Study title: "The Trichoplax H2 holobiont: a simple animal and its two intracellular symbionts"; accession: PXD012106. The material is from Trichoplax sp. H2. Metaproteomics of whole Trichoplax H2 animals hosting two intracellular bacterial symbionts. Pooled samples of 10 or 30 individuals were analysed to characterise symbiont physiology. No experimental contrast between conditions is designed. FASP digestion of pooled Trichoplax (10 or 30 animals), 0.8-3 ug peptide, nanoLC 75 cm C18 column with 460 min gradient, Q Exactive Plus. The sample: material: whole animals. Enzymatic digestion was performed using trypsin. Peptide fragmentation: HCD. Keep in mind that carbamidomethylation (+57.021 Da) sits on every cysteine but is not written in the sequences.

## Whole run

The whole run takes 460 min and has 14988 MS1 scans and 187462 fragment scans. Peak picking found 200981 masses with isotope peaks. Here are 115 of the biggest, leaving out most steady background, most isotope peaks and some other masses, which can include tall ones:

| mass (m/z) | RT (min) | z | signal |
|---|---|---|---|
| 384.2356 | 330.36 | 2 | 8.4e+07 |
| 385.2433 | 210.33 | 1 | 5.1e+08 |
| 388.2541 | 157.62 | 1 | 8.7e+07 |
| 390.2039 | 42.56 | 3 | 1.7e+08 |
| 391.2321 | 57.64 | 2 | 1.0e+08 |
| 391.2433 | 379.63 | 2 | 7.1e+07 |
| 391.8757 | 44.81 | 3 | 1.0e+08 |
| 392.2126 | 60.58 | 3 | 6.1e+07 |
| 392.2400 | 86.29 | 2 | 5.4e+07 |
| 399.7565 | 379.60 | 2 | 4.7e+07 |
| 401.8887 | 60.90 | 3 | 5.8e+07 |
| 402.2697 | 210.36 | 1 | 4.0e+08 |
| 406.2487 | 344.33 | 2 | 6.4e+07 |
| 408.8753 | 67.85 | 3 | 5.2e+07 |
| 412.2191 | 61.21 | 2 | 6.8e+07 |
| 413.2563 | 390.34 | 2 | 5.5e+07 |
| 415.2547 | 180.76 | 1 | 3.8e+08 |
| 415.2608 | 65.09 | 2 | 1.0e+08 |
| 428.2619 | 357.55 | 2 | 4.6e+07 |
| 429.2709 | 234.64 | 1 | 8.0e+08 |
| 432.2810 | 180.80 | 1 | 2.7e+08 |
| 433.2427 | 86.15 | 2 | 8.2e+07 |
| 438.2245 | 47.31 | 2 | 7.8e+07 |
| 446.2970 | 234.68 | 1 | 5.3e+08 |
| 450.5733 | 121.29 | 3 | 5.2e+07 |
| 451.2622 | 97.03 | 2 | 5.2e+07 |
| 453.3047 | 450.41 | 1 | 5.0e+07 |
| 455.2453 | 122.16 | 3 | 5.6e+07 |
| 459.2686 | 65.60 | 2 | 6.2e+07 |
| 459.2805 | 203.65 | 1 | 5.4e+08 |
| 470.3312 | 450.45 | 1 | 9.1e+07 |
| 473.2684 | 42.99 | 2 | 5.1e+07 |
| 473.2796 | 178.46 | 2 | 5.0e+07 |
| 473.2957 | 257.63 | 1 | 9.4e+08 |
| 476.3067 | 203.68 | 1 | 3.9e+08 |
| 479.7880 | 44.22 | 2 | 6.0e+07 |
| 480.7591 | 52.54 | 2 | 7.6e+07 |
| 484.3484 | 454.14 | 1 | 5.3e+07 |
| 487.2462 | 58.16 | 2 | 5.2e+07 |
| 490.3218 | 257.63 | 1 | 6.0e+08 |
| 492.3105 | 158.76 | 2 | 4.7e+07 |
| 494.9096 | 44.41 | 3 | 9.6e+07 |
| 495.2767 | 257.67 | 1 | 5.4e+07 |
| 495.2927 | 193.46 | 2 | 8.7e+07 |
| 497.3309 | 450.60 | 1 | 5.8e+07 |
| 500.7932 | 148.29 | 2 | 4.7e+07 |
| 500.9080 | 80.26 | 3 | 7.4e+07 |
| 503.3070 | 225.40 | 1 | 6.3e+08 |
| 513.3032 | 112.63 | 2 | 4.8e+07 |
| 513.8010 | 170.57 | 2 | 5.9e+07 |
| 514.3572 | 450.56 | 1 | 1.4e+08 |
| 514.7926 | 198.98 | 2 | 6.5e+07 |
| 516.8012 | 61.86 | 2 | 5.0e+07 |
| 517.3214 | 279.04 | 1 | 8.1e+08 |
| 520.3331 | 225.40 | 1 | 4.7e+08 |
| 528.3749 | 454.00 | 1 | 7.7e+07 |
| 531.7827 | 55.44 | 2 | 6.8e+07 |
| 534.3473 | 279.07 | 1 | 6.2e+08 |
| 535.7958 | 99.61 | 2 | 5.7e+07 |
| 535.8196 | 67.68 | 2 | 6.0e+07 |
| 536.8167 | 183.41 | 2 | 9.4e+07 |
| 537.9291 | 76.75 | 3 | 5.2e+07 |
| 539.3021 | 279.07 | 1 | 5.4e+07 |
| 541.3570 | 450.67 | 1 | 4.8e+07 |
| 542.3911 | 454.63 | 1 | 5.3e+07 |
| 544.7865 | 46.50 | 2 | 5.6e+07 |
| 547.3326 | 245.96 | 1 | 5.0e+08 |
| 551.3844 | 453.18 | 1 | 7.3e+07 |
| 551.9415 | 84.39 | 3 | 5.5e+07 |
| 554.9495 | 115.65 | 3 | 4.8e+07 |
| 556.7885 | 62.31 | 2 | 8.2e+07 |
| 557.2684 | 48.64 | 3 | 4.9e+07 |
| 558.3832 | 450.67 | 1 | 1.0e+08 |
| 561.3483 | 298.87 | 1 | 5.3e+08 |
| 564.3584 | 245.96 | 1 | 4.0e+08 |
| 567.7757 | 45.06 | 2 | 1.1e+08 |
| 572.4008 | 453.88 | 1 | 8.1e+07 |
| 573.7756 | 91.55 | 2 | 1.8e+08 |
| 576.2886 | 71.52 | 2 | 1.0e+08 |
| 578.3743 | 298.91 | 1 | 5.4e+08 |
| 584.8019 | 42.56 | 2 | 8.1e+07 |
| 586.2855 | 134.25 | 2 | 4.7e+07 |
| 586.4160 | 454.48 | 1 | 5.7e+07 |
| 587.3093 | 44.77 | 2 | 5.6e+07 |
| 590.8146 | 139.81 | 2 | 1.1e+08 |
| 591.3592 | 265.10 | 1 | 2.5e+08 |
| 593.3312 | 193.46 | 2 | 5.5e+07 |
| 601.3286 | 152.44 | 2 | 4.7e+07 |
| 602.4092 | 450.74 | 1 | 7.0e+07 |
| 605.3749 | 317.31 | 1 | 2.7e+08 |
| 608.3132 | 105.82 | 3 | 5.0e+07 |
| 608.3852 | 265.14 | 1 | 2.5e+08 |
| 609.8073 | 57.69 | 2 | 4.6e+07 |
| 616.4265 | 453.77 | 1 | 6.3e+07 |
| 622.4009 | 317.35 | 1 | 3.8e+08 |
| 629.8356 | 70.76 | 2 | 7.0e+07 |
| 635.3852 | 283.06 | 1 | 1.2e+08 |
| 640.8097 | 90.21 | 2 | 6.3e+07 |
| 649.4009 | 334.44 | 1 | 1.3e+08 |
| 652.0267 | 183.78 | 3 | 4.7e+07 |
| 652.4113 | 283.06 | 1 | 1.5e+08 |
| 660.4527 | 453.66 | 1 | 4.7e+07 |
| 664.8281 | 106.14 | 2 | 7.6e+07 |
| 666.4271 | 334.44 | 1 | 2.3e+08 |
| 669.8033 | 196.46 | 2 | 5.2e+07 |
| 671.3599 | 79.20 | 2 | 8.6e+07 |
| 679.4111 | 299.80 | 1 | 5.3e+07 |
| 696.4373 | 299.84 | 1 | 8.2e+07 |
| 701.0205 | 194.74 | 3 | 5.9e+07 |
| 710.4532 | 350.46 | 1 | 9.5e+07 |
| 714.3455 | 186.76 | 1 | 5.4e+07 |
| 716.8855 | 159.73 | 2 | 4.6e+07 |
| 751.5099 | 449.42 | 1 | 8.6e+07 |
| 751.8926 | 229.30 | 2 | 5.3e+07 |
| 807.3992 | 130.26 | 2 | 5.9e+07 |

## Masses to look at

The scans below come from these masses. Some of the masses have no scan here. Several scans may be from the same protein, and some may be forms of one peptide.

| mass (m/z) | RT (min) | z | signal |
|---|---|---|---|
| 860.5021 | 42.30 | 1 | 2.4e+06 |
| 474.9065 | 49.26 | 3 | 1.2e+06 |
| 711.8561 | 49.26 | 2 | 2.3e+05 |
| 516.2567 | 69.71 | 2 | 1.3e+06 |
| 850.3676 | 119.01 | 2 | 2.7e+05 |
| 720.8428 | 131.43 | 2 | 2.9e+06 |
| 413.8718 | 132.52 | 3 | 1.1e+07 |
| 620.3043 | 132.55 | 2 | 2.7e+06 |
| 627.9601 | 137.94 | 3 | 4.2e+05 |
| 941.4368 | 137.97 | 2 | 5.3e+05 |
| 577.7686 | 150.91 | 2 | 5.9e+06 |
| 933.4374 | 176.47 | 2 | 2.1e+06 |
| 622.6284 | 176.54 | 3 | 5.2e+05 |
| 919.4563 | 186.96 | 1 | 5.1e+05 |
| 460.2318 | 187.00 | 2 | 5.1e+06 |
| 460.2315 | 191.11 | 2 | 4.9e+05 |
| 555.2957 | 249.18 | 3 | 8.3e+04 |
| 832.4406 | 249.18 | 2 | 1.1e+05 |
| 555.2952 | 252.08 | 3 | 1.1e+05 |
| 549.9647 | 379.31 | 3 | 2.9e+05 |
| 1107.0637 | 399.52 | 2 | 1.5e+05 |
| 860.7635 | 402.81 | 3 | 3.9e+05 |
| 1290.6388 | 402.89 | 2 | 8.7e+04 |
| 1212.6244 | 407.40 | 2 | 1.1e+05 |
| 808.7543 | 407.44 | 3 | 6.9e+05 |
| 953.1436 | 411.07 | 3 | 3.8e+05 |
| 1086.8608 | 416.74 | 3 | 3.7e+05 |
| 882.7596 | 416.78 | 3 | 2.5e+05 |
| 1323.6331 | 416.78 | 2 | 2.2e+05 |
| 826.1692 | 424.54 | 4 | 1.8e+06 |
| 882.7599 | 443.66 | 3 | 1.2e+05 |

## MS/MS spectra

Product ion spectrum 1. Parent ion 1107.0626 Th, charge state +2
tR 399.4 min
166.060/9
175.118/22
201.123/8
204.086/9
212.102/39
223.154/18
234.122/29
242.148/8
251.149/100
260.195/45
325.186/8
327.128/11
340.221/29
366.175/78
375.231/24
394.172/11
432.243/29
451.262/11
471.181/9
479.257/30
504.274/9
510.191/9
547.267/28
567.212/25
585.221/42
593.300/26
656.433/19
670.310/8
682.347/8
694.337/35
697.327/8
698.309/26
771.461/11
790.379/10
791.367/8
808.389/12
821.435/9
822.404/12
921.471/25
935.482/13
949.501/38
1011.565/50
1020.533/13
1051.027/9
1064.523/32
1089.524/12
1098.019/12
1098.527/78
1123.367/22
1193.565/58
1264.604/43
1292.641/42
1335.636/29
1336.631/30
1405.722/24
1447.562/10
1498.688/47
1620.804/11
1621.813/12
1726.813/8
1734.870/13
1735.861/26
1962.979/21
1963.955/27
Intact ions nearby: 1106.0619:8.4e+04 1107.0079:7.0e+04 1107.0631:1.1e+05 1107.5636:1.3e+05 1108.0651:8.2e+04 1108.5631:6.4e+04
Fragment ions:
m/z 175.118: y1 +R
m/z 375.231: y3 +SL
m/z 504.274: y4 +E
m/z 821.435: y7 +GFL
m/z 949.501: y8 +Q
m/z 1064.523: y9 +D
m/z 1193.565: y10 +E
m/z 1292.641: y11 +V
m/z 1405.722: y12 +L
m/z 1620.804: y14 +SQ
m/z 1734.870: y15 +N
m/z 1962.979: y17 +DI
m/z 251.149: b2 +LH
m/z 366.175: b3 +D
m/z 479.257: b4 +I
m/z 593.300: b5 +N
m/z 808.389: b7 +SQ
m/z 921.471: b8 +L
m/z 1020.533: b9 +V
m/z 1264.604: b11 +ED
m/z 790.379: b7-H2O
m/z 791.367: b7-NH3
m/z 223.154: a2
m/z 451.262: a4
m/z 1098.527: precursor-NH3²⁺
m/z 201.123: int(SL)
m/z 242.148: int(QL)
m/z 1621.813: y14 13C
m/z 1735.861: y15 13C
Putative peptide: LHDINSQLVEDQGFLESLR (0.99)

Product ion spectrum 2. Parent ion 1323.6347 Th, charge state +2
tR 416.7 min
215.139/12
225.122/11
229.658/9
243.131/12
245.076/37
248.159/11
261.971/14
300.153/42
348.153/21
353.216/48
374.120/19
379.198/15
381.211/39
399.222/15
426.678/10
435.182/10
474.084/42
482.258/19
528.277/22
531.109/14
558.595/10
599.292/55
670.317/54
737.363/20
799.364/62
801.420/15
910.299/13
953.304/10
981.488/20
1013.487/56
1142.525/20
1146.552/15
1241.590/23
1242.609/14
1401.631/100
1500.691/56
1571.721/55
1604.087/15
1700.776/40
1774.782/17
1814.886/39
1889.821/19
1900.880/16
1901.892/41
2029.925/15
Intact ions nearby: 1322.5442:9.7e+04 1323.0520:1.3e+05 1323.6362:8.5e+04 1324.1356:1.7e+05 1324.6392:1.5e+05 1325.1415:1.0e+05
Fragment ions:
m/z 248.159: y2 +TK
m/z 379.198: y3 +M
m/z 670.317: y6 +AGY
m/z 799.364: y7 +E
m/z 1013.487: y9 +TI
m/z 1142.525: y10 +E
m/z 1241.590: y11 +V
m/z 1401.631: y12 +C
m/z 1500.691: y13 +V
m/z 1571.721: y14 +A
m/z 1700.776: y15 +E
m/z 1900.880: y17 +SL
m/z 2029.925: y18 +E
m/z 243.131: b2 +EL
m/z 300.153: b3 +G
m/z 399.222: b4 +V
m/z 1146.552: b11
m/z 225.122: b2-H2O
m/z 381.211: b4-H2O
m/z 528.277: b5-H2O
m/z 215.139: a2
m/z 348.153: int(FAE)
m/z 435.182: int(FAES)
Putative peptide: ELGVFAESLEAVCVETIEAGYMTK (0.99)

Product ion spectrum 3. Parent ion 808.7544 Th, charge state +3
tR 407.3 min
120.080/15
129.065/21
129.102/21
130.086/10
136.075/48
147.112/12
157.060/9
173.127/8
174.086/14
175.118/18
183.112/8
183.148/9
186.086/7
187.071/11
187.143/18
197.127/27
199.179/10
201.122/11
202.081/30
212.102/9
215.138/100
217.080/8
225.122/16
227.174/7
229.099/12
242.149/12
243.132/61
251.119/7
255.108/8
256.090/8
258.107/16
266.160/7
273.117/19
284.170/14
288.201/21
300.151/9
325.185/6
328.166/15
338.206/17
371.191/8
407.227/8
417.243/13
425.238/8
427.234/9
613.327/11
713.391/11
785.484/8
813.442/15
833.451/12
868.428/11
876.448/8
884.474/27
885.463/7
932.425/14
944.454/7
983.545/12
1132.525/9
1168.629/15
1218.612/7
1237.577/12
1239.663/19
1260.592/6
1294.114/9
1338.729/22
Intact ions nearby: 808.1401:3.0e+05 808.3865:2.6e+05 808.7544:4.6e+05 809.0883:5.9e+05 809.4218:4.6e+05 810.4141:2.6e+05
Fragment ions:
m/z 147.112: y1 +K
m/z 284.170: y2 +H
m/z 613.327: y5 +SEI
m/z 813.442: y7 +SL
m/z 407.227: y7²⁺
m/z 884.474: y8 +A
m/z 983.545: y9 +V
m/z 1168.629: y11 +NA
m/z 1239.663: y12 +A
m/z 1338.729: y13 +V
m/z 833.451: y16²⁺ +PMV
m/z 243.132: b2 +EI
m/z 129.102: y1-H2O
m/z 130.086: y1-NH3
m/z 266.160: y2-H2O
m/z 225.122: b2-H2O
m/z 338.206: b3-H2O
m/z 425.238: b4-H2O
m/z 215.138: a2
m/z 242.149: int(AVA)
m/z 328.166: int(PMV)
m/z 427.234: int(PMVV)
Putative peptide: EILSDSNPMVVANAVASLSEIHK (0.99)

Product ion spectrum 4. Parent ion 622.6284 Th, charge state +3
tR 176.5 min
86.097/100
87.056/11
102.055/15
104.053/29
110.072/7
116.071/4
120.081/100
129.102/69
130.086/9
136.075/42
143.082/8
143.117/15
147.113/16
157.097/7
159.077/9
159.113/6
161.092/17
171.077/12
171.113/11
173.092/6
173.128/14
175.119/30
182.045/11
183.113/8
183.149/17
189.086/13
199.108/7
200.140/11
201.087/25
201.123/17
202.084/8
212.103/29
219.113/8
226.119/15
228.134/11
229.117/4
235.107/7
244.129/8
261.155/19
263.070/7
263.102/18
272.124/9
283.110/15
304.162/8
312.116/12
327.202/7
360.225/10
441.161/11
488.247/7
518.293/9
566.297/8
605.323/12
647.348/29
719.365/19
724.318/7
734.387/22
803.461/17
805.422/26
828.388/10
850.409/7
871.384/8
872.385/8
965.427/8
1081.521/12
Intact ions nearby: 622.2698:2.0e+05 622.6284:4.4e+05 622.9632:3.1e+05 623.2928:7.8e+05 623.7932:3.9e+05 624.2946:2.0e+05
Fragment ions:
m/z 147.113: y1 +K
m/z 261.155: y2 +N
m/z 360.225: y3 +V
m/z 518.293: y5 +GT
m/z 605.323: y6 +S
m/z 719.365: y7 +N
m/z 850.409: y8 +M
m/z 965.427: y9 +D
m/z 189.086: b2 +TS
m/z 129.102: y1-H2O
m/z 130.086: y1-NH3
m/z 244.129: y2-NH3
m/z 171.077: b2-H2O
m/z 161.092: a2
m/z 304.162: int(GVF)
m/z 87.056: imm N
m/z 104.053: imm M
m/z 120.081: imm F
Putative peptide: TSPNPTGVFDMNSGTVNK (0.99)

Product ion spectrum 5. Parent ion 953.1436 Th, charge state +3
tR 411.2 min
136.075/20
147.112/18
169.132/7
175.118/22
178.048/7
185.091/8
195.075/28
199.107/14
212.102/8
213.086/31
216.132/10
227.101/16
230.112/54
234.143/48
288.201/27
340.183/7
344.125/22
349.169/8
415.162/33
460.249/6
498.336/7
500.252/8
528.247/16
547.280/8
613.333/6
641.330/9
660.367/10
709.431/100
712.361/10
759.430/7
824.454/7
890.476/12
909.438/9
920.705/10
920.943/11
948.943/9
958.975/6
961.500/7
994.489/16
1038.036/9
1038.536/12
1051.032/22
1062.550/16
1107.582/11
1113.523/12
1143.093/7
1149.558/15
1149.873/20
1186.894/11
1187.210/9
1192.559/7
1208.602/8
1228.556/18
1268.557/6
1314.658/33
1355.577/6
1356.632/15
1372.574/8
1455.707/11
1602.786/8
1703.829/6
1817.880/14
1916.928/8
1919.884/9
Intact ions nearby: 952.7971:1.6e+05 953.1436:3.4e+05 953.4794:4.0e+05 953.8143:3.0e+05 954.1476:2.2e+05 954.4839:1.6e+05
Fragment ions:
m/z 175.118: y1 +R
m/z 288.201: y2 +I
m/z 498.336: y4 +PL
m/z 709.431: y6 +PN
m/z 824.454: y7 +D
m/z 1113.523: y9 +CE
m/z 1228.556: y10 +D
m/z 1356.632: y11 +K
m/z 1455.707: y12 +V
m/z 1602.786: y13 +F
m/z 1703.829: y14 +T
m/z 1817.880: y15 +N
m/z 909.438: y15²⁺
m/z 1916.928: y16 +V
m/z 958.975: y16²⁺
m/z 994.489: y17²⁺ +A
m/z 1051.032: y18²⁺ +L
m/z 1107.582: y19²⁺ +I
m/z 1143.093: y20²⁺ +A
m/z 1208.602: y21²⁺ +M
m/z 1314.658: y23²⁺ +PD
m/z 230.112: b2 +TQ
m/z 212.102: b2-H2O
m/z 213.086: b2-NH3
m/z 344.125: int(PDM)
m/z 415.162: int(PDMA)
m/z 528.247: int(PDMAI)
m/z 641.330: int(PDMAIL)
Putative peptide: TQPDMAILAVNTFVKDCEDPNPLIR (0.99)

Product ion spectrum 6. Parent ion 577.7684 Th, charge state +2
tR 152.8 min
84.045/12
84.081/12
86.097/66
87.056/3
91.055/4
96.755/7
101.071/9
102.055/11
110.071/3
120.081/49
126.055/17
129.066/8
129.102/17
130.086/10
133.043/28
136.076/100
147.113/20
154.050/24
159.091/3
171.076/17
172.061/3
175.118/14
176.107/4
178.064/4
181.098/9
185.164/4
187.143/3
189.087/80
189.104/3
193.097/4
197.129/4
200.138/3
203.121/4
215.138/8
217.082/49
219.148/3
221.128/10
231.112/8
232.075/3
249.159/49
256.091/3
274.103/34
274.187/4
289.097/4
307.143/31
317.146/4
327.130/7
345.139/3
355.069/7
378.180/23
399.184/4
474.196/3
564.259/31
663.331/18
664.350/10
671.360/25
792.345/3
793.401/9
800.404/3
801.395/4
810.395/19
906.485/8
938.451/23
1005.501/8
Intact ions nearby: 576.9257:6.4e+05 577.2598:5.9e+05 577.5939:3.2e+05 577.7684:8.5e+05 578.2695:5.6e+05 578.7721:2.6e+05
Fragment ions:
m/z 147.113: y1 +K
m/z 307.143: y2 +C
m/z 378.180: y3 +A
m/z 564.259: y4 +W
m/z 663.331: y5 +V
m/z 810.395: y6 +F
m/z 938.451: y8 +GA
m/z 217.082: b2 +SE
m/z 274.103: b3 +G
m/z 345.139: b4 +A
m/z 129.102: y1-H2O
m/z 130.086: y1-NH3
m/z 256.091: b3-H2O
m/z 327.130: b4-H2O
m/z 474.196: b5-H2O
m/z 189.087: a2
m/z 317.146: a4
m/z 101.071: int(GA-CO)
m/z 129.066: int(GA)
m/z 232.075: int(AC)
m/z 84.045: imm E-H2O
m/z 84.081: imm K-NH3
m/z 102.055: imm E
m/z 120.081: imm F
m/z 133.043: imm C(cam)
m/z 159.091: imm W
Putative peptide: SEGAFVWACK (0.99)

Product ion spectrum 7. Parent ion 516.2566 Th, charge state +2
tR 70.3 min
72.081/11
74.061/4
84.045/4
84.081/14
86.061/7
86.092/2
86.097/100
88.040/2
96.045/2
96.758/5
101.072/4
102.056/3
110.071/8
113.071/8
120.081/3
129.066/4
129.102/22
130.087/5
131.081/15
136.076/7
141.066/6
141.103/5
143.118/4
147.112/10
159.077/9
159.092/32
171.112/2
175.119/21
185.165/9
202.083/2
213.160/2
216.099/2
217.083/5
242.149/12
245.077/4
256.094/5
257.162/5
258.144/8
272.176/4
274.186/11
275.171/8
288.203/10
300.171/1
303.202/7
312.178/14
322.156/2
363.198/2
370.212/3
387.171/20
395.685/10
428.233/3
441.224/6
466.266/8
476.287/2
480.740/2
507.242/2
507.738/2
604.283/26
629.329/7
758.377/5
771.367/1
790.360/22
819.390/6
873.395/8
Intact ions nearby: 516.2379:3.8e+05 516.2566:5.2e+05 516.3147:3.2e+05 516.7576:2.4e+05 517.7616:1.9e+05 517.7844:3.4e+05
Fragment ions:
m/z 175.119: y1 +R
m/z 312.178: y2 +H
m/z 441.224: y3 +E
m/z 604.283: y4 +Y
m/z 790.360: y5 +W
m/z 395.685: y5²⁺
m/z 480.740: y7²⁺ +GI
m/z 129.066: b2 +AG
m/z 242.149: b3 +I
m/z 428.233: b4 +W
m/z 387.171: y5-NH3²⁺
m/z 101.072: a2
m/z 507.738: precursor-NH3²⁺
m/z 143.118: int(GI-CO)
m/z 171.112: int(GI)
m/z 272.176: int(IW-CO)
m/z 300.171: int(IW)
m/z 84.045: imm E-H2O
m/z 86.097: imm L/I
m/z 102.056: imm E
m/z 110.071: imm H
m/z 136.076: imm Y
m/z 159.092: imm W
Putative peptide: AGIWYEHR (0.99)
Probably mixed in: GTDEYYGVK [z=2] - y1 147.112, b2 159.077, y3 303.202, y4 466.266, y5 629.329, y7 873.395

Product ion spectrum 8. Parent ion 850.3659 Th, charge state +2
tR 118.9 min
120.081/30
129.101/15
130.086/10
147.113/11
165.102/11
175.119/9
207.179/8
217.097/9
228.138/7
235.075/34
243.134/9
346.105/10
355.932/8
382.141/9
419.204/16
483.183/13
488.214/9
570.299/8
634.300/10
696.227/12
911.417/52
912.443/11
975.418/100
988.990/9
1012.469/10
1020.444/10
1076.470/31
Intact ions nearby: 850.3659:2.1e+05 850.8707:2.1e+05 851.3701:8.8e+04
Fragment ions:
m/z 175.119: y1 +R
m/z 419.204: y3 +PM(ox)
m/z 634.300: y6 +GSA
m/z 975.418: y9 +PED
m/z 488.214: y9²⁺
m/z 1076.470: y10 +T
m/z 243.134: b2 +LE
m/z 570.299: y6-CH4SO
m/z 911.417: y9-CH4SO
m/z 1012.469: y10-CH4SO
m/z 235.075: int(M(ox)S)
m/z 382.141: int(M(ox)SF)
m/z 120.081: imm F
Putative peptide: LEM(ox)SFTPEDGSAPM(ox)R (0.90)

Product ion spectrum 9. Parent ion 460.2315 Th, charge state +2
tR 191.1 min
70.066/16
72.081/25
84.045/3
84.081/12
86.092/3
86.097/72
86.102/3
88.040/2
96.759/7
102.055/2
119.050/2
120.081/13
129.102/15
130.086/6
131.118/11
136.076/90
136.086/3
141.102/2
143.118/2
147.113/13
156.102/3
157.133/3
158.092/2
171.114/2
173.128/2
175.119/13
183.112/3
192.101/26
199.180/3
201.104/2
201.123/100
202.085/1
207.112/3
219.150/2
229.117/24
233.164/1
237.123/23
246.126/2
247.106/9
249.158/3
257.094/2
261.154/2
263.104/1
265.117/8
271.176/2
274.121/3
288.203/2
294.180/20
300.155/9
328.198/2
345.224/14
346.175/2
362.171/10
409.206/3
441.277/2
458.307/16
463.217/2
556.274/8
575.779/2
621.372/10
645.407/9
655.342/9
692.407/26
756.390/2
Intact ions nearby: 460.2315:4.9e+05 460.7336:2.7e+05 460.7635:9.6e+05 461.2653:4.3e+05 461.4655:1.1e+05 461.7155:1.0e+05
Fragment ions:
m/z 147.113: y1 +K
m/z 294.180: y2 +F
m/z 409.206: y3 +D
m/z 556.274: y4 +F
m/z 655.342: y5 +V
m/z 756.390: y6 +T
m/z 265.117: b2 +YT
m/z 129.102: y1-H2O
m/z 130.086: y1-NH3
m/z 247.106: b2-H2O
m/z 346.175: b3-H2O
m/z 237.123: a2
m/z 362.171: int(VFD)
m/z 72.081: imm V
m/z 84.081: imm K-NH3
m/z 88.040: imm D
m/z 120.081: imm F
m/z 136.076: imm Y
Putative peptide: YTVFDFK (0.99)
Probably mixed in: DIAYIGLR [z=2] - y1 175.119, b2 229.117, y2 288.203, b3 300.155, y3 345.224, y4 458.307, b4 463.217, y5 621.372, y6 692.407

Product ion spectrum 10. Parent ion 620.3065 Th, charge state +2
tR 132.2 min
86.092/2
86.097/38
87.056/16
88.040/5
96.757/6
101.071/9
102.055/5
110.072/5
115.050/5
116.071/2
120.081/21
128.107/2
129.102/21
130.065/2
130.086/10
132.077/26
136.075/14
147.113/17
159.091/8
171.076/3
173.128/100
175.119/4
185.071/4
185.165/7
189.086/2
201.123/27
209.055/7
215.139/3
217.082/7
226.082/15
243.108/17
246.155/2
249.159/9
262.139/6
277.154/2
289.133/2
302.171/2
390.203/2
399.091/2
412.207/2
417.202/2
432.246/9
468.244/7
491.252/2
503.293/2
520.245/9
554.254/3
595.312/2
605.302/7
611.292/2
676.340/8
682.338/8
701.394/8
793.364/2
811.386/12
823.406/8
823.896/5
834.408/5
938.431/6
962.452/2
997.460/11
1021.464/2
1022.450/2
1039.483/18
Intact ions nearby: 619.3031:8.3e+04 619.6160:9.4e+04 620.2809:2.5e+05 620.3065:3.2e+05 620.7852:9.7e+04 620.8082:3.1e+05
Fragment ions:
m/z 147.113: y1 +K
m/z 468.244: y4 +SSF
m/z 605.302: y5 +H
m/z 676.340: y6 +A
m/z 823.406: y7 +F
m/z 412.207: y7²⁺
m/z 938.431: y8 +D
m/z 1039.483: y9 +T
m/z 520.245: y9²⁺
m/z 201.123: b2 +SI
m/z 302.171: b3 +T
m/z 129.102: y1-H2O
m/z 130.086: y1-NH3
m/z 277.154: y2-NH3
m/z 1021.464: y9-H2O
m/z 1022.450: y9-NH3
m/z 173.128: a2
m/z 611.292: precursor-H2O²⁺
m/z 189.086: int(TD-CO)
m/z 215.139: int(IT)
m/z 217.082: int(TD)
m/z 86.097: imm L/I
m/z 88.040: imm D
m/z 110.072: imm H
m/z 120.081: imm F
Putative peptide: SITDFAHSSFK (0.99)
Probably mixed in: NQWESYGLDK [z=2] - b2 243.108, y2 262.139, y4 432.246, y5 595.312, y6 682.338, y7 811.386, y8 997.460

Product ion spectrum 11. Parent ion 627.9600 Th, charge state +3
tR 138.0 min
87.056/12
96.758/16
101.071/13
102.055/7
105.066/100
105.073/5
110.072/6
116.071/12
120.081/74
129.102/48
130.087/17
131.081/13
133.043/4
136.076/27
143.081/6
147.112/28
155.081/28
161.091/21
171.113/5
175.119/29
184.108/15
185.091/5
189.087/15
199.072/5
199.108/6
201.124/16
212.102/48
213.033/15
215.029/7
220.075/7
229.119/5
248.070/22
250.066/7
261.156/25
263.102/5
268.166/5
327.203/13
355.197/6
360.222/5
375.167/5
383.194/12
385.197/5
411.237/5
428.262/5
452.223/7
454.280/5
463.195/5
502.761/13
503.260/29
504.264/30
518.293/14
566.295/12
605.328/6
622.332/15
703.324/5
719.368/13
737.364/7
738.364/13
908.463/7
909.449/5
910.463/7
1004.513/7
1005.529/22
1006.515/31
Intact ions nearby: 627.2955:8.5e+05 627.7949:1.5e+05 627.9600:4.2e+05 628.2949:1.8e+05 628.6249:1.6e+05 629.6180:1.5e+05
Against scan 4, this peptide measures about 15.99 Da heavier. The peaks in common include that scan's b2, y1, y2, y3, y5, y6 and y7.
Fragment ions:
m/z 147.112: y1 +K
m/z 261.156: y2 +N
m/z 131.081: y2²⁺
m/z 360.222: y3 +V
m/z 518.293: y5 +GT
m/z 605.328: y6 +S
m/z 719.368: y7 +N
m/z 189.087: b2 +TS
m/z 129.102: y1-H2O
m/z 130.087: y1-NH3
m/z 161.091: a2
m/z 355.197: int(PTGV)
m/z 566.295: int(PNPTGV)
m/z 87.056: imm N
m/z 120.081: imm F
Putative peptide: TSPNPTGVFDM(ox)NSGTVNK (0.90)

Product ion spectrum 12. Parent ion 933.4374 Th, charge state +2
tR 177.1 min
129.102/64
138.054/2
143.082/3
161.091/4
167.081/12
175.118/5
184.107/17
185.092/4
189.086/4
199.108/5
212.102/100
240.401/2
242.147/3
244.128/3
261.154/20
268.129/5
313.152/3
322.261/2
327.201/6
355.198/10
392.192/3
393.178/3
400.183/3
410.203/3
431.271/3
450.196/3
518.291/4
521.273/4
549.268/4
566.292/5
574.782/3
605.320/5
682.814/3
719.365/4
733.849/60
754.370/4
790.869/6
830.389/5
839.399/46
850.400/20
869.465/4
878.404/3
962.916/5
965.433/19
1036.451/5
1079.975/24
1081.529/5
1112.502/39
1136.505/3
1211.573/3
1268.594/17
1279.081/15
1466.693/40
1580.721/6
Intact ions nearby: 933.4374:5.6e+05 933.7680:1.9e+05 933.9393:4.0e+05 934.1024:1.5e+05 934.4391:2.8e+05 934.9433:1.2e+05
The same neutral mass as scan 4, in a different charge state. The peaks in common include that scan's b2, y2, y5, y6, y7, y8 and y9.
Fragment ions:
m/z 261.154: y2 +NK
m/z 518.291: y5 +GTV
m/z 605.320: y6 +S
m/z 719.365: y7 +N
m/z 850.400: y8 +M
m/z 965.433: y9 +D
m/z 1112.502: y10 +F
m/z 1211.573: y11 +V
m/z 1268.594: y12 +G
m/z 1466.693: y14 +PT
m/z 733.849: y14²⁺
m/z 1580.721: y15 +N
m/z 790.869: y15²⁺
m/z 839.399: y16²⁺ +P
m/z 189.086: b2 +TS
m/z 400.183: b4 +PN
m/z 754.370: b8
m/z 129.102: y1-H2O
m/z 244.128: y2-NH3
m/z 830.389: y16-H2O²⁺
m/z 268.129: b3-H2O
m/z 161.091: a2
m/z 167.081: int(SP-H2O)
m/z 184.107: int(PN-CO)
m/z 185.092: int(SP)
m/z 199.108: int(PT)
m/z 212.102: int(PN)
m/z 313.152: int(NPT)
m/z 355.198: int(PTGV)
m/z 410.203: int(PNPT)
m/z 566.292: int(PNPTGV)
Putative peptide: TSPNPTGVFDMNSGTVNK (0.99)

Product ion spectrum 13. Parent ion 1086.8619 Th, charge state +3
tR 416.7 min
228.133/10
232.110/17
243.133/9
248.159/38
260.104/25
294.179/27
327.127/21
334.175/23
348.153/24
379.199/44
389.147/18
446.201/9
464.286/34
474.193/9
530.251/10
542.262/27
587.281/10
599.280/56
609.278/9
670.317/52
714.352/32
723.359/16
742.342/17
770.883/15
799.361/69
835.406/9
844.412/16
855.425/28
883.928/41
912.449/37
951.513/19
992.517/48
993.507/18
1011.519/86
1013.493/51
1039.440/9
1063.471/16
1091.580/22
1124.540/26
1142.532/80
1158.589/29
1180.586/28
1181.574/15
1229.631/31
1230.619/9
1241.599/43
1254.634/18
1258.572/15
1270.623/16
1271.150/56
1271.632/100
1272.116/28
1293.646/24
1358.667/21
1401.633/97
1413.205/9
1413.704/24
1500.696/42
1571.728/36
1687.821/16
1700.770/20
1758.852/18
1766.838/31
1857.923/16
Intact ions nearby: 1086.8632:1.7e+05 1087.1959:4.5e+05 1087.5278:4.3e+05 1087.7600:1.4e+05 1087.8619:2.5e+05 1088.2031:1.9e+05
Against scan 2, this peptide measures about 612.31 Da heavier. The peaks in common include that scan's y7, y9, y10, y11, y12, y13, y14 and y15. Moved by the same mass: scan 2's b2 to 855.425 (b7 here), b3 to 912.449 (b8 here), b4 to 1011.519 (b9 here), b11 to 1758.852 (b16 here).
Fragment ions:
m/z 248.159: y2 +TK
m/z 379.199: y3 +M
m/z 542.262: y4 +Y
m/z 599.280: y5 +G
m/z 670.317: y6 +A
m/z 799.361: y7 +E
m/z 1013.493: y9 +TI
m/z 1142.532: y10 +E
m/z 1241.599: y11 +V
m/z 1401.633: y12 +C
m/z 1500.696: y13 +V
m/z 1571.728: y14 +A
m/z 1700.770: y15 +E
m/z 742.342: b6
m/z 855.425: b7 +L
m/z 912.449: b8 +G
m/z 1011.519: b9 +V
m/z 1158.589: b10 +F
m/z 1229.631: b11 +A
m/z 1358.667: b12 +E
m/z 723.359: b13²⁺ +S
m/z 1687.821: b15 +LE
m/z 844.412: b15²⁺
m/z 1758.852: b16 +A
m/z 1857.923: b17 +V
m/z 993.507: b9-H2O
m/z 714.352: b13-H2O²⁺
m/z 770.883: b14-H2O²⁺
m/z 835.406: b15-H2O²⁺
m/z 232.110: int(VC-CO)
m/z 243.133: int(EL)
m/z 260.104: int(VC)
m/z 348.153: int(FAE)
m/z 389.147: int(CVE)
Putative peptide: LDNNRELGVFAESLEAVCVETIEAGYMTK (0.99)

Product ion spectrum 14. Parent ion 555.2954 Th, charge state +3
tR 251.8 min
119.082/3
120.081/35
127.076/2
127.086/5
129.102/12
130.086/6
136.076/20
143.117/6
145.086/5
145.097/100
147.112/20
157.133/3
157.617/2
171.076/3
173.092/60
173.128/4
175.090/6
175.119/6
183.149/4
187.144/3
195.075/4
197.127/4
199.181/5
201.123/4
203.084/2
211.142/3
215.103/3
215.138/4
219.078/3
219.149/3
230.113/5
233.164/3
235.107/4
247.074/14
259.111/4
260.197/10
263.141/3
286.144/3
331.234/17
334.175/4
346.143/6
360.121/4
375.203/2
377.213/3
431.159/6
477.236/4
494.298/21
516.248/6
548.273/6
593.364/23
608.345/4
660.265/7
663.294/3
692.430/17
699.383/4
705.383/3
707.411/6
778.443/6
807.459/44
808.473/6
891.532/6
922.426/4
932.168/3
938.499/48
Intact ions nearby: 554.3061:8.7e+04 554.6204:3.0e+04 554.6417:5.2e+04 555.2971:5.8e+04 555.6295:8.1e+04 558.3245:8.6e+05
Fragment ions:
m/z 147.112: y1 +K
m/z 197.127: y3²⁺ +FV
m/z 494.298: y4 +T
m/z 608.345: y5 +N
m/z 707.411: y6 +V
m/z 778.443: y7 +A
m/z 891.532: y8 +L
m/z 230.113: b2 +TQ
m/z 660.265: b6
m/z 129.102: y1-H2O
m/z 130.086: y1-NH3
m/z 120.081: imm F
Putative peptide: TQPDM(ox)AILAVNTFVK (0.99)

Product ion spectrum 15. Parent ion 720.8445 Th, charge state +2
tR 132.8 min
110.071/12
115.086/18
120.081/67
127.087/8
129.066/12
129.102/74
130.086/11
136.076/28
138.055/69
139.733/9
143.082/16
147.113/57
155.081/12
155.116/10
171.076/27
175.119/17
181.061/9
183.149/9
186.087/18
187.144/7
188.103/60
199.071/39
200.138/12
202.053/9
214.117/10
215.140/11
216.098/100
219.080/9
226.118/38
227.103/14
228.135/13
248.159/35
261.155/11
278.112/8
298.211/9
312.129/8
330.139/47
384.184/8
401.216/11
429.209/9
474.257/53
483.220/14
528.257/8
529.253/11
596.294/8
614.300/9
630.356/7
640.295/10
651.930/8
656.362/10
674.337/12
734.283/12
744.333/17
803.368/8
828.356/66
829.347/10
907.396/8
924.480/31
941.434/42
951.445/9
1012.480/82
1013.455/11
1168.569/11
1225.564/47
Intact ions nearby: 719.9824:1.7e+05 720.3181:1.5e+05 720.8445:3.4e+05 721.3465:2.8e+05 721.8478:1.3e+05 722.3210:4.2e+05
Fragment ions:
m/z 147.113: y1 +K
m/z 640.295: y5
m/z 828.356: y7 +GM
m/z 941.434: y8 +L
m/z 1012.480: y9 +A
m/z 1168.569: y11 +GV
m/z 1225.564: y12 +G
m/z 216.098: b2 +NT
m/z 330.139: b4 +GG
m/z 429.209: b5 +V
m/z 129.102: y1-H2O
m/z 130.086: y1-NH3
m/z 199.071: b2-NH3
m/z 312.129: b4-H2O
m/z 483.220: b6-NH3
m/z 596.294: b7-NH3
m/z 188.103: a2
m/z 401.216: a5
m/z 214.117: int(GGV)
m/z 228.135: int(GVA)
m/z 278.112: int(YN)
m/z 136.076: imm Y
Putative peptide: NTGGVALGMYNTDK (0.99)

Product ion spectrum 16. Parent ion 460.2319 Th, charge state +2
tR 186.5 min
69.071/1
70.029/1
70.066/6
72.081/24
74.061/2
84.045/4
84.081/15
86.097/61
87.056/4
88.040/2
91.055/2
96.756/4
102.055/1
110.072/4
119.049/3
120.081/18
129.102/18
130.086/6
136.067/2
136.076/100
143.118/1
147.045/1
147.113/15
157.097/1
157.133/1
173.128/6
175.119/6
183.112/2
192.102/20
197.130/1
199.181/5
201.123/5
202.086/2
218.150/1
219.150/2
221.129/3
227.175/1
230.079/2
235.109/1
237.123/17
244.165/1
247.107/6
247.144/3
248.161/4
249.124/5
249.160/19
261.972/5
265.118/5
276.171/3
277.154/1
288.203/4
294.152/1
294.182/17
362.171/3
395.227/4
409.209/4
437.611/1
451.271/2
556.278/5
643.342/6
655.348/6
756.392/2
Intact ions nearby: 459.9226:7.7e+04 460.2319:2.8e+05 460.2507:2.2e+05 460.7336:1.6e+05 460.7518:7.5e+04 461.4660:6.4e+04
The same precursor as scan 9, but 5 min earlier. Recurring here: that scan's b2, y1, y2, y3, y4, y5 and y6.
Fragment ions:
m/z 147.113: y1 +K
m/z 294.182: y2 +F
m/z 409.209: y3 +D
m/z 556.278: y4 +F
m/z 655.348: y5 +V
m/z 756.392: y6 +T
m/z 265.118: b2 +YT
m/z 129.102: y1-H2O
m/z 130.086: y1-NH3
m/z 276.171: y2-H2O
m/z 277.154: y2-NH3
m/z 247.107: b2-H2O
m/z 237.123: a2
m/z 173.128: int(TV-CO)
m/z 183.112: int(TV-H2O)
m/z 201.123: int(TV)
m/z 219.150: int(VF-CO)
m/z 247.144: int(VF)
m/z 362.171: int(VFD)
m/z 72.081: imm V
m/z 74.061: imm T
m/z 84.081: imm K-NH3
m/z 88.040: imm D
m/z 120.081: imm F
m/z 136.076: imm Y
Putative peptide: YTVFDFK (0.99)

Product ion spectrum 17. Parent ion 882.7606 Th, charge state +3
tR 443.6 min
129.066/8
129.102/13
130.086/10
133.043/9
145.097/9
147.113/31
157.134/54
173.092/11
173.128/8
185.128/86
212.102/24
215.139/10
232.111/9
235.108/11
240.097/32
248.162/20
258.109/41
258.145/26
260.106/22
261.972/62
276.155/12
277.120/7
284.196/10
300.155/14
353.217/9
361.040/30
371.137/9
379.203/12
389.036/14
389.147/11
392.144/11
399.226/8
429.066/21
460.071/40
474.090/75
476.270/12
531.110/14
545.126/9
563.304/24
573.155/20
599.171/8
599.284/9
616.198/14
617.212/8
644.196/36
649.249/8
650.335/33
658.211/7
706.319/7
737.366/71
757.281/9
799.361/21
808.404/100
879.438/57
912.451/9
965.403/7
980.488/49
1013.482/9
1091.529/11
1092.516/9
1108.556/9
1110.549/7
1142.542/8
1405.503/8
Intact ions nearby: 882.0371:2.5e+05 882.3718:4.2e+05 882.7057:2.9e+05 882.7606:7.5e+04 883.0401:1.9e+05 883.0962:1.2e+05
The same neutral mass as scan 2, in a different charge state, but 27 min later. Shared peaks include that scan's b3, b4, y2, y3, y7, y9 and y10.
Fragment ions:
m/z 147.113: y1 +K
m/z 248.162: y2 +T
m/z 379.203: y3 +M
m/z 599.284: y5 +GY
m/z 799.361: y7 +EA
m/z 912.451: y8 +I
m/z 1013.482: y9 +T
m/z 1142.542: y10 +E
m/z 300.155: b3 +ELG
m/z 399.226: b4 +V
m/z 129.102: y1-H2O
m/z 130.086: y1-NH3
m/z 215.139: a2
m/z 133.043: imm C(cam)
Putative peptide: ELGVFAESLEAVCVETIEAGYMTK (0.90)

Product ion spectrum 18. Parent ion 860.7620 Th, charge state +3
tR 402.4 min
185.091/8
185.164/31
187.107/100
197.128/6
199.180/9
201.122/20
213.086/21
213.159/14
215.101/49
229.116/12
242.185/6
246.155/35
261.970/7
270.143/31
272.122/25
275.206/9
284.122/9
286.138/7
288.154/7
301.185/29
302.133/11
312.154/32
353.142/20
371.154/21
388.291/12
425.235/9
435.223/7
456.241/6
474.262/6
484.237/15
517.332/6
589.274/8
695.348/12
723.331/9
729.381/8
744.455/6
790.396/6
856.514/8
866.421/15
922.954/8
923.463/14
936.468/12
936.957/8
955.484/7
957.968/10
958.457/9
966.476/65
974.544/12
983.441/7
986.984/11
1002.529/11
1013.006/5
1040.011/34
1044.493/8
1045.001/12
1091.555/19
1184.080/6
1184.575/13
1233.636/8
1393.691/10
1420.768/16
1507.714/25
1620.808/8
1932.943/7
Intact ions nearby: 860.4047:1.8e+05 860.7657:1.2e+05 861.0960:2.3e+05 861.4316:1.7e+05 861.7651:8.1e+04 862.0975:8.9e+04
Fragment ions:
m/z 275.206: y2 +KK
m/z 388.291: y3 +L
m/z 517.332: y4 +E
m/z 744.455: y6 +NL
m/z 974.544: y8 +TE
m/z 1233.636: y10 +MQ
m/z 1507.714: y12 +NC
m/z 1620.808: y13 +I
m/z 966.476: y16²⁺ +PDV
m/z 1040.011: y17²⁺ +F
m/z 215.101: b2 +DV
m/z 302.133: b3 +S
m/z 957.968: y16-NH3²⁺
m/z 284.122: b3-H2O
m/z 371.154: b4-H2O
m/z 484.237: b5-H2O
m/z 187.107: a2
m/z 185.091: int(PD-CO)
m/z 185.164: int(VI-CO)
m/z 201.122: int(SL)
m/z 213.086: int(PD)
m/z 213.159: int(VI)
m/z 242.185: int(LK)
m/z 270.143: int(SSL-H2O)
m/z 288.154: int(SSL)
m/z 312.154: int(PDV)
m/z 425.235: int(PDVI)
m/z 435.223: int(SSLF)
Putative peptide: DVSSLFPDVINCMQTENLELKK (0.99)

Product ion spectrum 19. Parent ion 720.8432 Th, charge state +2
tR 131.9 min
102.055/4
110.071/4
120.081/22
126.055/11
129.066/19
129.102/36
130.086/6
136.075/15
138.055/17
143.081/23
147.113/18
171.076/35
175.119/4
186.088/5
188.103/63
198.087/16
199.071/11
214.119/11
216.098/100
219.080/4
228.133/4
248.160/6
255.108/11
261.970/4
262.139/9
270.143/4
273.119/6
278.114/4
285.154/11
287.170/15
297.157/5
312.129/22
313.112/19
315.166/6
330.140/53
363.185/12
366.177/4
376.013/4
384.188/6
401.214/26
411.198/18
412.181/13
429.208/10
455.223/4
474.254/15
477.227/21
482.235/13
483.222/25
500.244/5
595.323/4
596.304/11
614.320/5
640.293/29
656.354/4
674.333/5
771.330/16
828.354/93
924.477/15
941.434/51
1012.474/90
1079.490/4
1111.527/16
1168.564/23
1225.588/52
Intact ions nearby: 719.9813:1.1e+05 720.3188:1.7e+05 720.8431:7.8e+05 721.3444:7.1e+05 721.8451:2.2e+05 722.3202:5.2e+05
Same precursor as scan 15. Shared peaks include that scan's b5, y1, y5, y7, y8, y9, y11 and y12.
Fragment ions:
m/z 147.113: y1 +K
m/z 262.139: y2 +D
m/z 363.185: y3 +T
m/z 477.227: y4 +N
m/z 640.293: y5 +Y
m/z 771.330: y6 +M
m/z 828.354: y7 +G
m/z 941.434: y8 +L
m/z 1012.474: y9 +A
m/z 1168.564: y11 +GV
m/z 1225.588: y12 +G
m/z 216.098: b2 +NT
m/z 273.119: b3 +G
m/z 330.140: b4 +G
m/z 429.208: b5 +V
m/z 500.244: b6 +A
m/z 129.102: y1-H2O
m/z 130.086: y1-NH3
m/z 198.087: b2-H2O
m/z 199.071: b2-NH3
m/z 255.108: b3-H2O
m/z 312.129: b4-H2O
m/z 313.112: b4-NH3
m/z 411.198: b5-H2O
m/z 412.181: b5-NH3
m/z 482.235: b6-H2O
m/z 483.222: b6-NH3
m/z 595.323: b7-H2O
m/z 596.304: b7-NH3
m/z 188.103: a2
m/z 401.214: a5
m/z 214.119: int(GGV)
m/z 228.133: int(GVA)
m/z 278.114: int(YN)
m/z 285.154: int(GGVA)
m/z 315.166: int(TGGV)
m/z 136.075: imm Y
Putative peptide: NTGGVALGMYNTDK (0.99)

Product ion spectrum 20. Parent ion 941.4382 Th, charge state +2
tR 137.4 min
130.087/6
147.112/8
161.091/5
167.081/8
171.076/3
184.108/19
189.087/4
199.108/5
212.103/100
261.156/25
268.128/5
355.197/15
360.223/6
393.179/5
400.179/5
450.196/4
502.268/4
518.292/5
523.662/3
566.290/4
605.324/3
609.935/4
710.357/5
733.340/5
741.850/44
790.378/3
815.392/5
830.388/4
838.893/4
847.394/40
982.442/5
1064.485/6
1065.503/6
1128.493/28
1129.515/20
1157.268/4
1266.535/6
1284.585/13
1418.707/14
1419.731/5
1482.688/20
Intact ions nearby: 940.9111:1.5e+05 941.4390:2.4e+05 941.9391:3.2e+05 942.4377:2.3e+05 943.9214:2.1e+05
The same neutral mass as scan 11, in a different charge state. Recurring here: that scan's b2, y1, y2, y3, y5 and y6.
Fragment ions:
m/z 147.112: y1 +K
m/z 261.156: y2 +N
m/z 360.223: y3 +V
m/z 518.292: y5 +GT
m/z 605.324: y6 +S
m/z 1128.493: y10
m/z 1284.585: y12 +GV
m/z 1482.688: y14 +PT
m/z 741.850: y14²⁺
m/z 847.394: y16²⁺ +PN
m/z 189.087: b2 +TS
m/z 400.179: b4 +PN
m/z 130.087: y1-NH3
m/z 733.340: y14-NH3²⁺
m/z 815.392: y16-CH4SO²⁺
m/z 171.076: b2-H2O
m/z 268.128: b3-H2O
m/z 161.091: a2
m/z 184.108: int(PN-CO)
m/z 199.108: int(PT)
m/z 212.103: int(PN)
m/z 355.197: int(PTGV)
m/z 502.268: int(PTGVF)
m/z 566.290: int(PNPTGV)
Putative peptide: TSPNPTGVFDM(ox)NSGTVNK (0.99)

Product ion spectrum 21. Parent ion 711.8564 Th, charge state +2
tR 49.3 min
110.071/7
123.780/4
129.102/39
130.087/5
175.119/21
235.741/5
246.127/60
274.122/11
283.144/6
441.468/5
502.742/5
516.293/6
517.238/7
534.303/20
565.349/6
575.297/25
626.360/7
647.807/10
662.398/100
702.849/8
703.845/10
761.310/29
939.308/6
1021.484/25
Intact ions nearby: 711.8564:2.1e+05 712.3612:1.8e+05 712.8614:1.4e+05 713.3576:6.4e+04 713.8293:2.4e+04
Fragment ions:
m/z 565.349: y4
m/z 662.398: y5 +P
m/z 1021.484: y8 +DED
m/z 575.297: y9²⁺ +K
m/z 274.122: b2 +CL
m/z 517.238: b4 +KD
m/z 761.310: b6 +ED
m/z 129.102: y1-H2O
m/z 130.087: y1-NH3
m/z 502.742: y8-NH3²⁺
m/z 246.127: a2
m/z 702.849: precursor-H2O²⁺
m/z 516.293: int(PYVR)
Putative peptide: CLKDEDPYVRK (0.90)

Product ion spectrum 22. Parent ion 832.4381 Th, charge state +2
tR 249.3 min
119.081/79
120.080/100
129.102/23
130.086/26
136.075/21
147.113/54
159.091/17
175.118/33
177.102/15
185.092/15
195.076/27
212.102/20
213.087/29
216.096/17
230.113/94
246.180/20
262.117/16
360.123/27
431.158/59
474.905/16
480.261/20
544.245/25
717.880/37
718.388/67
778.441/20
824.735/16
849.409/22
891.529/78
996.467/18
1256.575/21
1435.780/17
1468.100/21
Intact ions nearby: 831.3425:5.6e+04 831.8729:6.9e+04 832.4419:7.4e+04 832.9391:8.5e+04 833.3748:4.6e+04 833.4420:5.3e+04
Same neutral mass as scan 14, in a different charge state, but 3 min earlier. Recurring here: scan 14's b2, y1, y7 and y8.
Fragment ions:
m/z 147.113: y1 +K
m/z 246.180: y2 +V
m/z 778.441: y7
m/z 891.529: y8 +L
m/z 717.880: y13²⁺
m/z 230.113: b2 +TQ
m/z 129.102: y1-H2O
m/z 130.086: y1-NH3
m/z 212.102: b2-H2O
m/z 213.087: b2-NH3
m/z 216.096: int(NT)
m/z 360.123: int(PDM(ox))
m/z 431.158: int(PDM(ox)A)
m/z 120.080: imm F
Putative peptide: TQPDM(ox)AILAVNTFVK (0.90)

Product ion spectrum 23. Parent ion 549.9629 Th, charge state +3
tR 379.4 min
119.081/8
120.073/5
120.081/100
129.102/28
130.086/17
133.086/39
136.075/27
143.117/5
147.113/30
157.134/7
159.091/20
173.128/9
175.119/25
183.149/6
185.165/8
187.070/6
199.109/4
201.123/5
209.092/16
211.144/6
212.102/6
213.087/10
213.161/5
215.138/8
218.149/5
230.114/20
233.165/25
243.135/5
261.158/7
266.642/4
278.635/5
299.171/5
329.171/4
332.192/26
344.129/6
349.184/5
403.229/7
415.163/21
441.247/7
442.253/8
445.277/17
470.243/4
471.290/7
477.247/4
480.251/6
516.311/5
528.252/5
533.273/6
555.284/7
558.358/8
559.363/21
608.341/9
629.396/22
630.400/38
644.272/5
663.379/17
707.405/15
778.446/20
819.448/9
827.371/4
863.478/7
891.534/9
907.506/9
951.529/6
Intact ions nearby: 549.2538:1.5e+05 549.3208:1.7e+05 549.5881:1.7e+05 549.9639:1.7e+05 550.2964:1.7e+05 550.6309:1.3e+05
Compared with scan 22, this peptide measures about 15.99 Da lighter. Shared peaks include scan 22's b2, y1, y7 and y8.
Fragment ions:
m/z 147.113: y1 +K
m/z 608.341: y5
m/z 707.405: y6 +V
m/z 778.446: y7 +A
m/z 891.534: y8 +L
m/z 441.247: y12³⁺
m/z 230.114: b2 +TQ
m/z 644.272: b6
m/z 129.102: y1-H2O
m/z 130.086: y1-NH3
m/z 212.102: b2-H2O
m/z 213.087: b2-NH3
m/z 299.171: a3
m/z 344.129: int(PDM)
m/z 415.163: int(PDMA)
m/z 528.252: int(PDMAI)
m/z 120.081: imm F
Putative peptide: TQPDMAILAVNTFVK (0.99)

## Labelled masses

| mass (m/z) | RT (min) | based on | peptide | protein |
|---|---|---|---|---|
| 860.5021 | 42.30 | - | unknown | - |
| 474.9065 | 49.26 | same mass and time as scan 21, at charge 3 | CLKDEDPYVRK | AP complex subunit beta (B3RYW3) |
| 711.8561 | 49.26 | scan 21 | CLKDEDPYVRK | AP complex subunit beta (B3RYW3) |
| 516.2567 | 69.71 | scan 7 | AGIWYEHR | Isocitrate dehydrogenase [NADP] (B3RKG9) |
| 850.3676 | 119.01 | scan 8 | LEM(ox)SFTPEDGSAPM(ox)R | Isocitrate dehydrogenase [NADP] (B3RKG9) |
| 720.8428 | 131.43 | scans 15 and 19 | NTGGVALGMYNTDK | Isocitrate dehydrogenase [NADP] (B3RKG9) |
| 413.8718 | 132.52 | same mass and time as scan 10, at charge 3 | SITDFAHSSFK | Isocitrate dehydrogenase [NADP] (B3RKG9) |
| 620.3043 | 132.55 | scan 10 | SITDFAHSSFK | Isocitrate dehydrogenase [NADP] (B3RKG9) |
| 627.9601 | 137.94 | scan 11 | TSPNPTGVFDM(ox)NSGTVNK | AP complex subunit beta (B3RYW3) |
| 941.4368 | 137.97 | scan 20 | TSPNPTGVFDM(ox)NSGTVNK | AP complex subunit beta (B3RYW3) |
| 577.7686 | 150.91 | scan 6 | SEGAFVWACK | Isocitrate dehydrogenase [NADP] (B3RKG9) |
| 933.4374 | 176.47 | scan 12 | TSPNPTGVFDMNSGTVNK | AP complex subunit beta (B3RYW3) |
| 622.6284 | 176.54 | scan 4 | TSPNPTGVFDMNSGTVNK | AP complex subunit beta (B3RYW3) |
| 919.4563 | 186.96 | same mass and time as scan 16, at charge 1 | YTVFDFK | Isocitrate dehydrogenase [NADP] (B3RKG9) |
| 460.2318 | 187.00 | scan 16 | YTVFDFK | Isocitrate dehydrogenase [NADP] (B3RKG9) |
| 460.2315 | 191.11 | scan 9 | YTVFDFK | Isocitrate dehydrogenase [NADP] (B3RKG9) |
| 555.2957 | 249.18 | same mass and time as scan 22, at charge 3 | TQPDM(ox)AILAVNTFVK | AP complex subunit beta (B3RYW3) |
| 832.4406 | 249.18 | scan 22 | TQPDM(ox)AILAVNTFVK | AP complex subunit beta (B3RYW3) |
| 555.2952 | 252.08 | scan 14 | TQPDM(ox)AILAVNTFVK | AP complex subunit beta (B3RYW3) |
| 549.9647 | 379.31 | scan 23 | TQPDMAILAVNTFVK | AP complex subunit beta (B3RYW3) |
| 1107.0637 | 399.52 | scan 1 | LHDINSQLVEDQGFLESLR | AP complex subunit beta (B3RYW3) |
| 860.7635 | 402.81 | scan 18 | DVSSLFPDVINCMQTENLELKK | AP complex subunit beta (B3RYW3) |
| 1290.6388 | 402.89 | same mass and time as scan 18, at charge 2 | DVSSLFPDVINCMQTENLELKK | AP complex subunit beta (B3RYW3) |
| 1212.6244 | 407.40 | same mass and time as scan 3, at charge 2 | EILSDSNPMVVANAVASLSEIHK | AP complex subunit beta (B3RYW3) |
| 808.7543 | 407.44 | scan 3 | EILSDSNPMVVANAVASLSEIHK | AP complex subunit beta (B3RYW3) |
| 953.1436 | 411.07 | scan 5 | TQPDMAILAVNTFVKDCEDPNPLIR | AP complex subunit beta (B3RYW3) |
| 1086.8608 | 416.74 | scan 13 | LDNNRELGVFAESLEAVCVETIEAGYMTK | Isocitrate dehydrogenase [NADP] (B3RKG9) |
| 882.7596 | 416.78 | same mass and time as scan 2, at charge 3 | ELGVFAESLEAVCVETIEAGYMTK | Isocitrate dehydrogenase [NADP] (B3RKG9) |
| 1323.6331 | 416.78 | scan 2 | ELGVFAESLEAVCVETIEAGYMTK | Isocitrate dehydrogenase [NADP] (B3RKG9) |
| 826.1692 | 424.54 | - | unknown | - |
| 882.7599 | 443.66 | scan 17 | ELGVFAESLEAVCVETIEAGYMTK | Isocitrate dehydrogenase [NADP] (B3RKG9) |

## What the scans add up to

- Scans 1, 3, 4, 5, 11, 12, 14, 18, 20, 21, 22 and 23: 7 peptides of AP complex subunit beta (TRIADDRAFT_57237, B3RYW3, Trichoplax adhaerens). These scans cover residues 43-64, 76-100, 126-136 and 145-204 of its 936 residues.
- Scans 2, 6, 7, 8, 9, 10, 13, 15, 16, 17 and 19: 8 peptides of Isocitrate dehydrogenase [NADP] (TRIADDRAFT_35221, B3RKG9, Trichoplax adhaerens). These scans cover residues 135-181, 225-232, 244-253 and 329-357 of its 397 residues.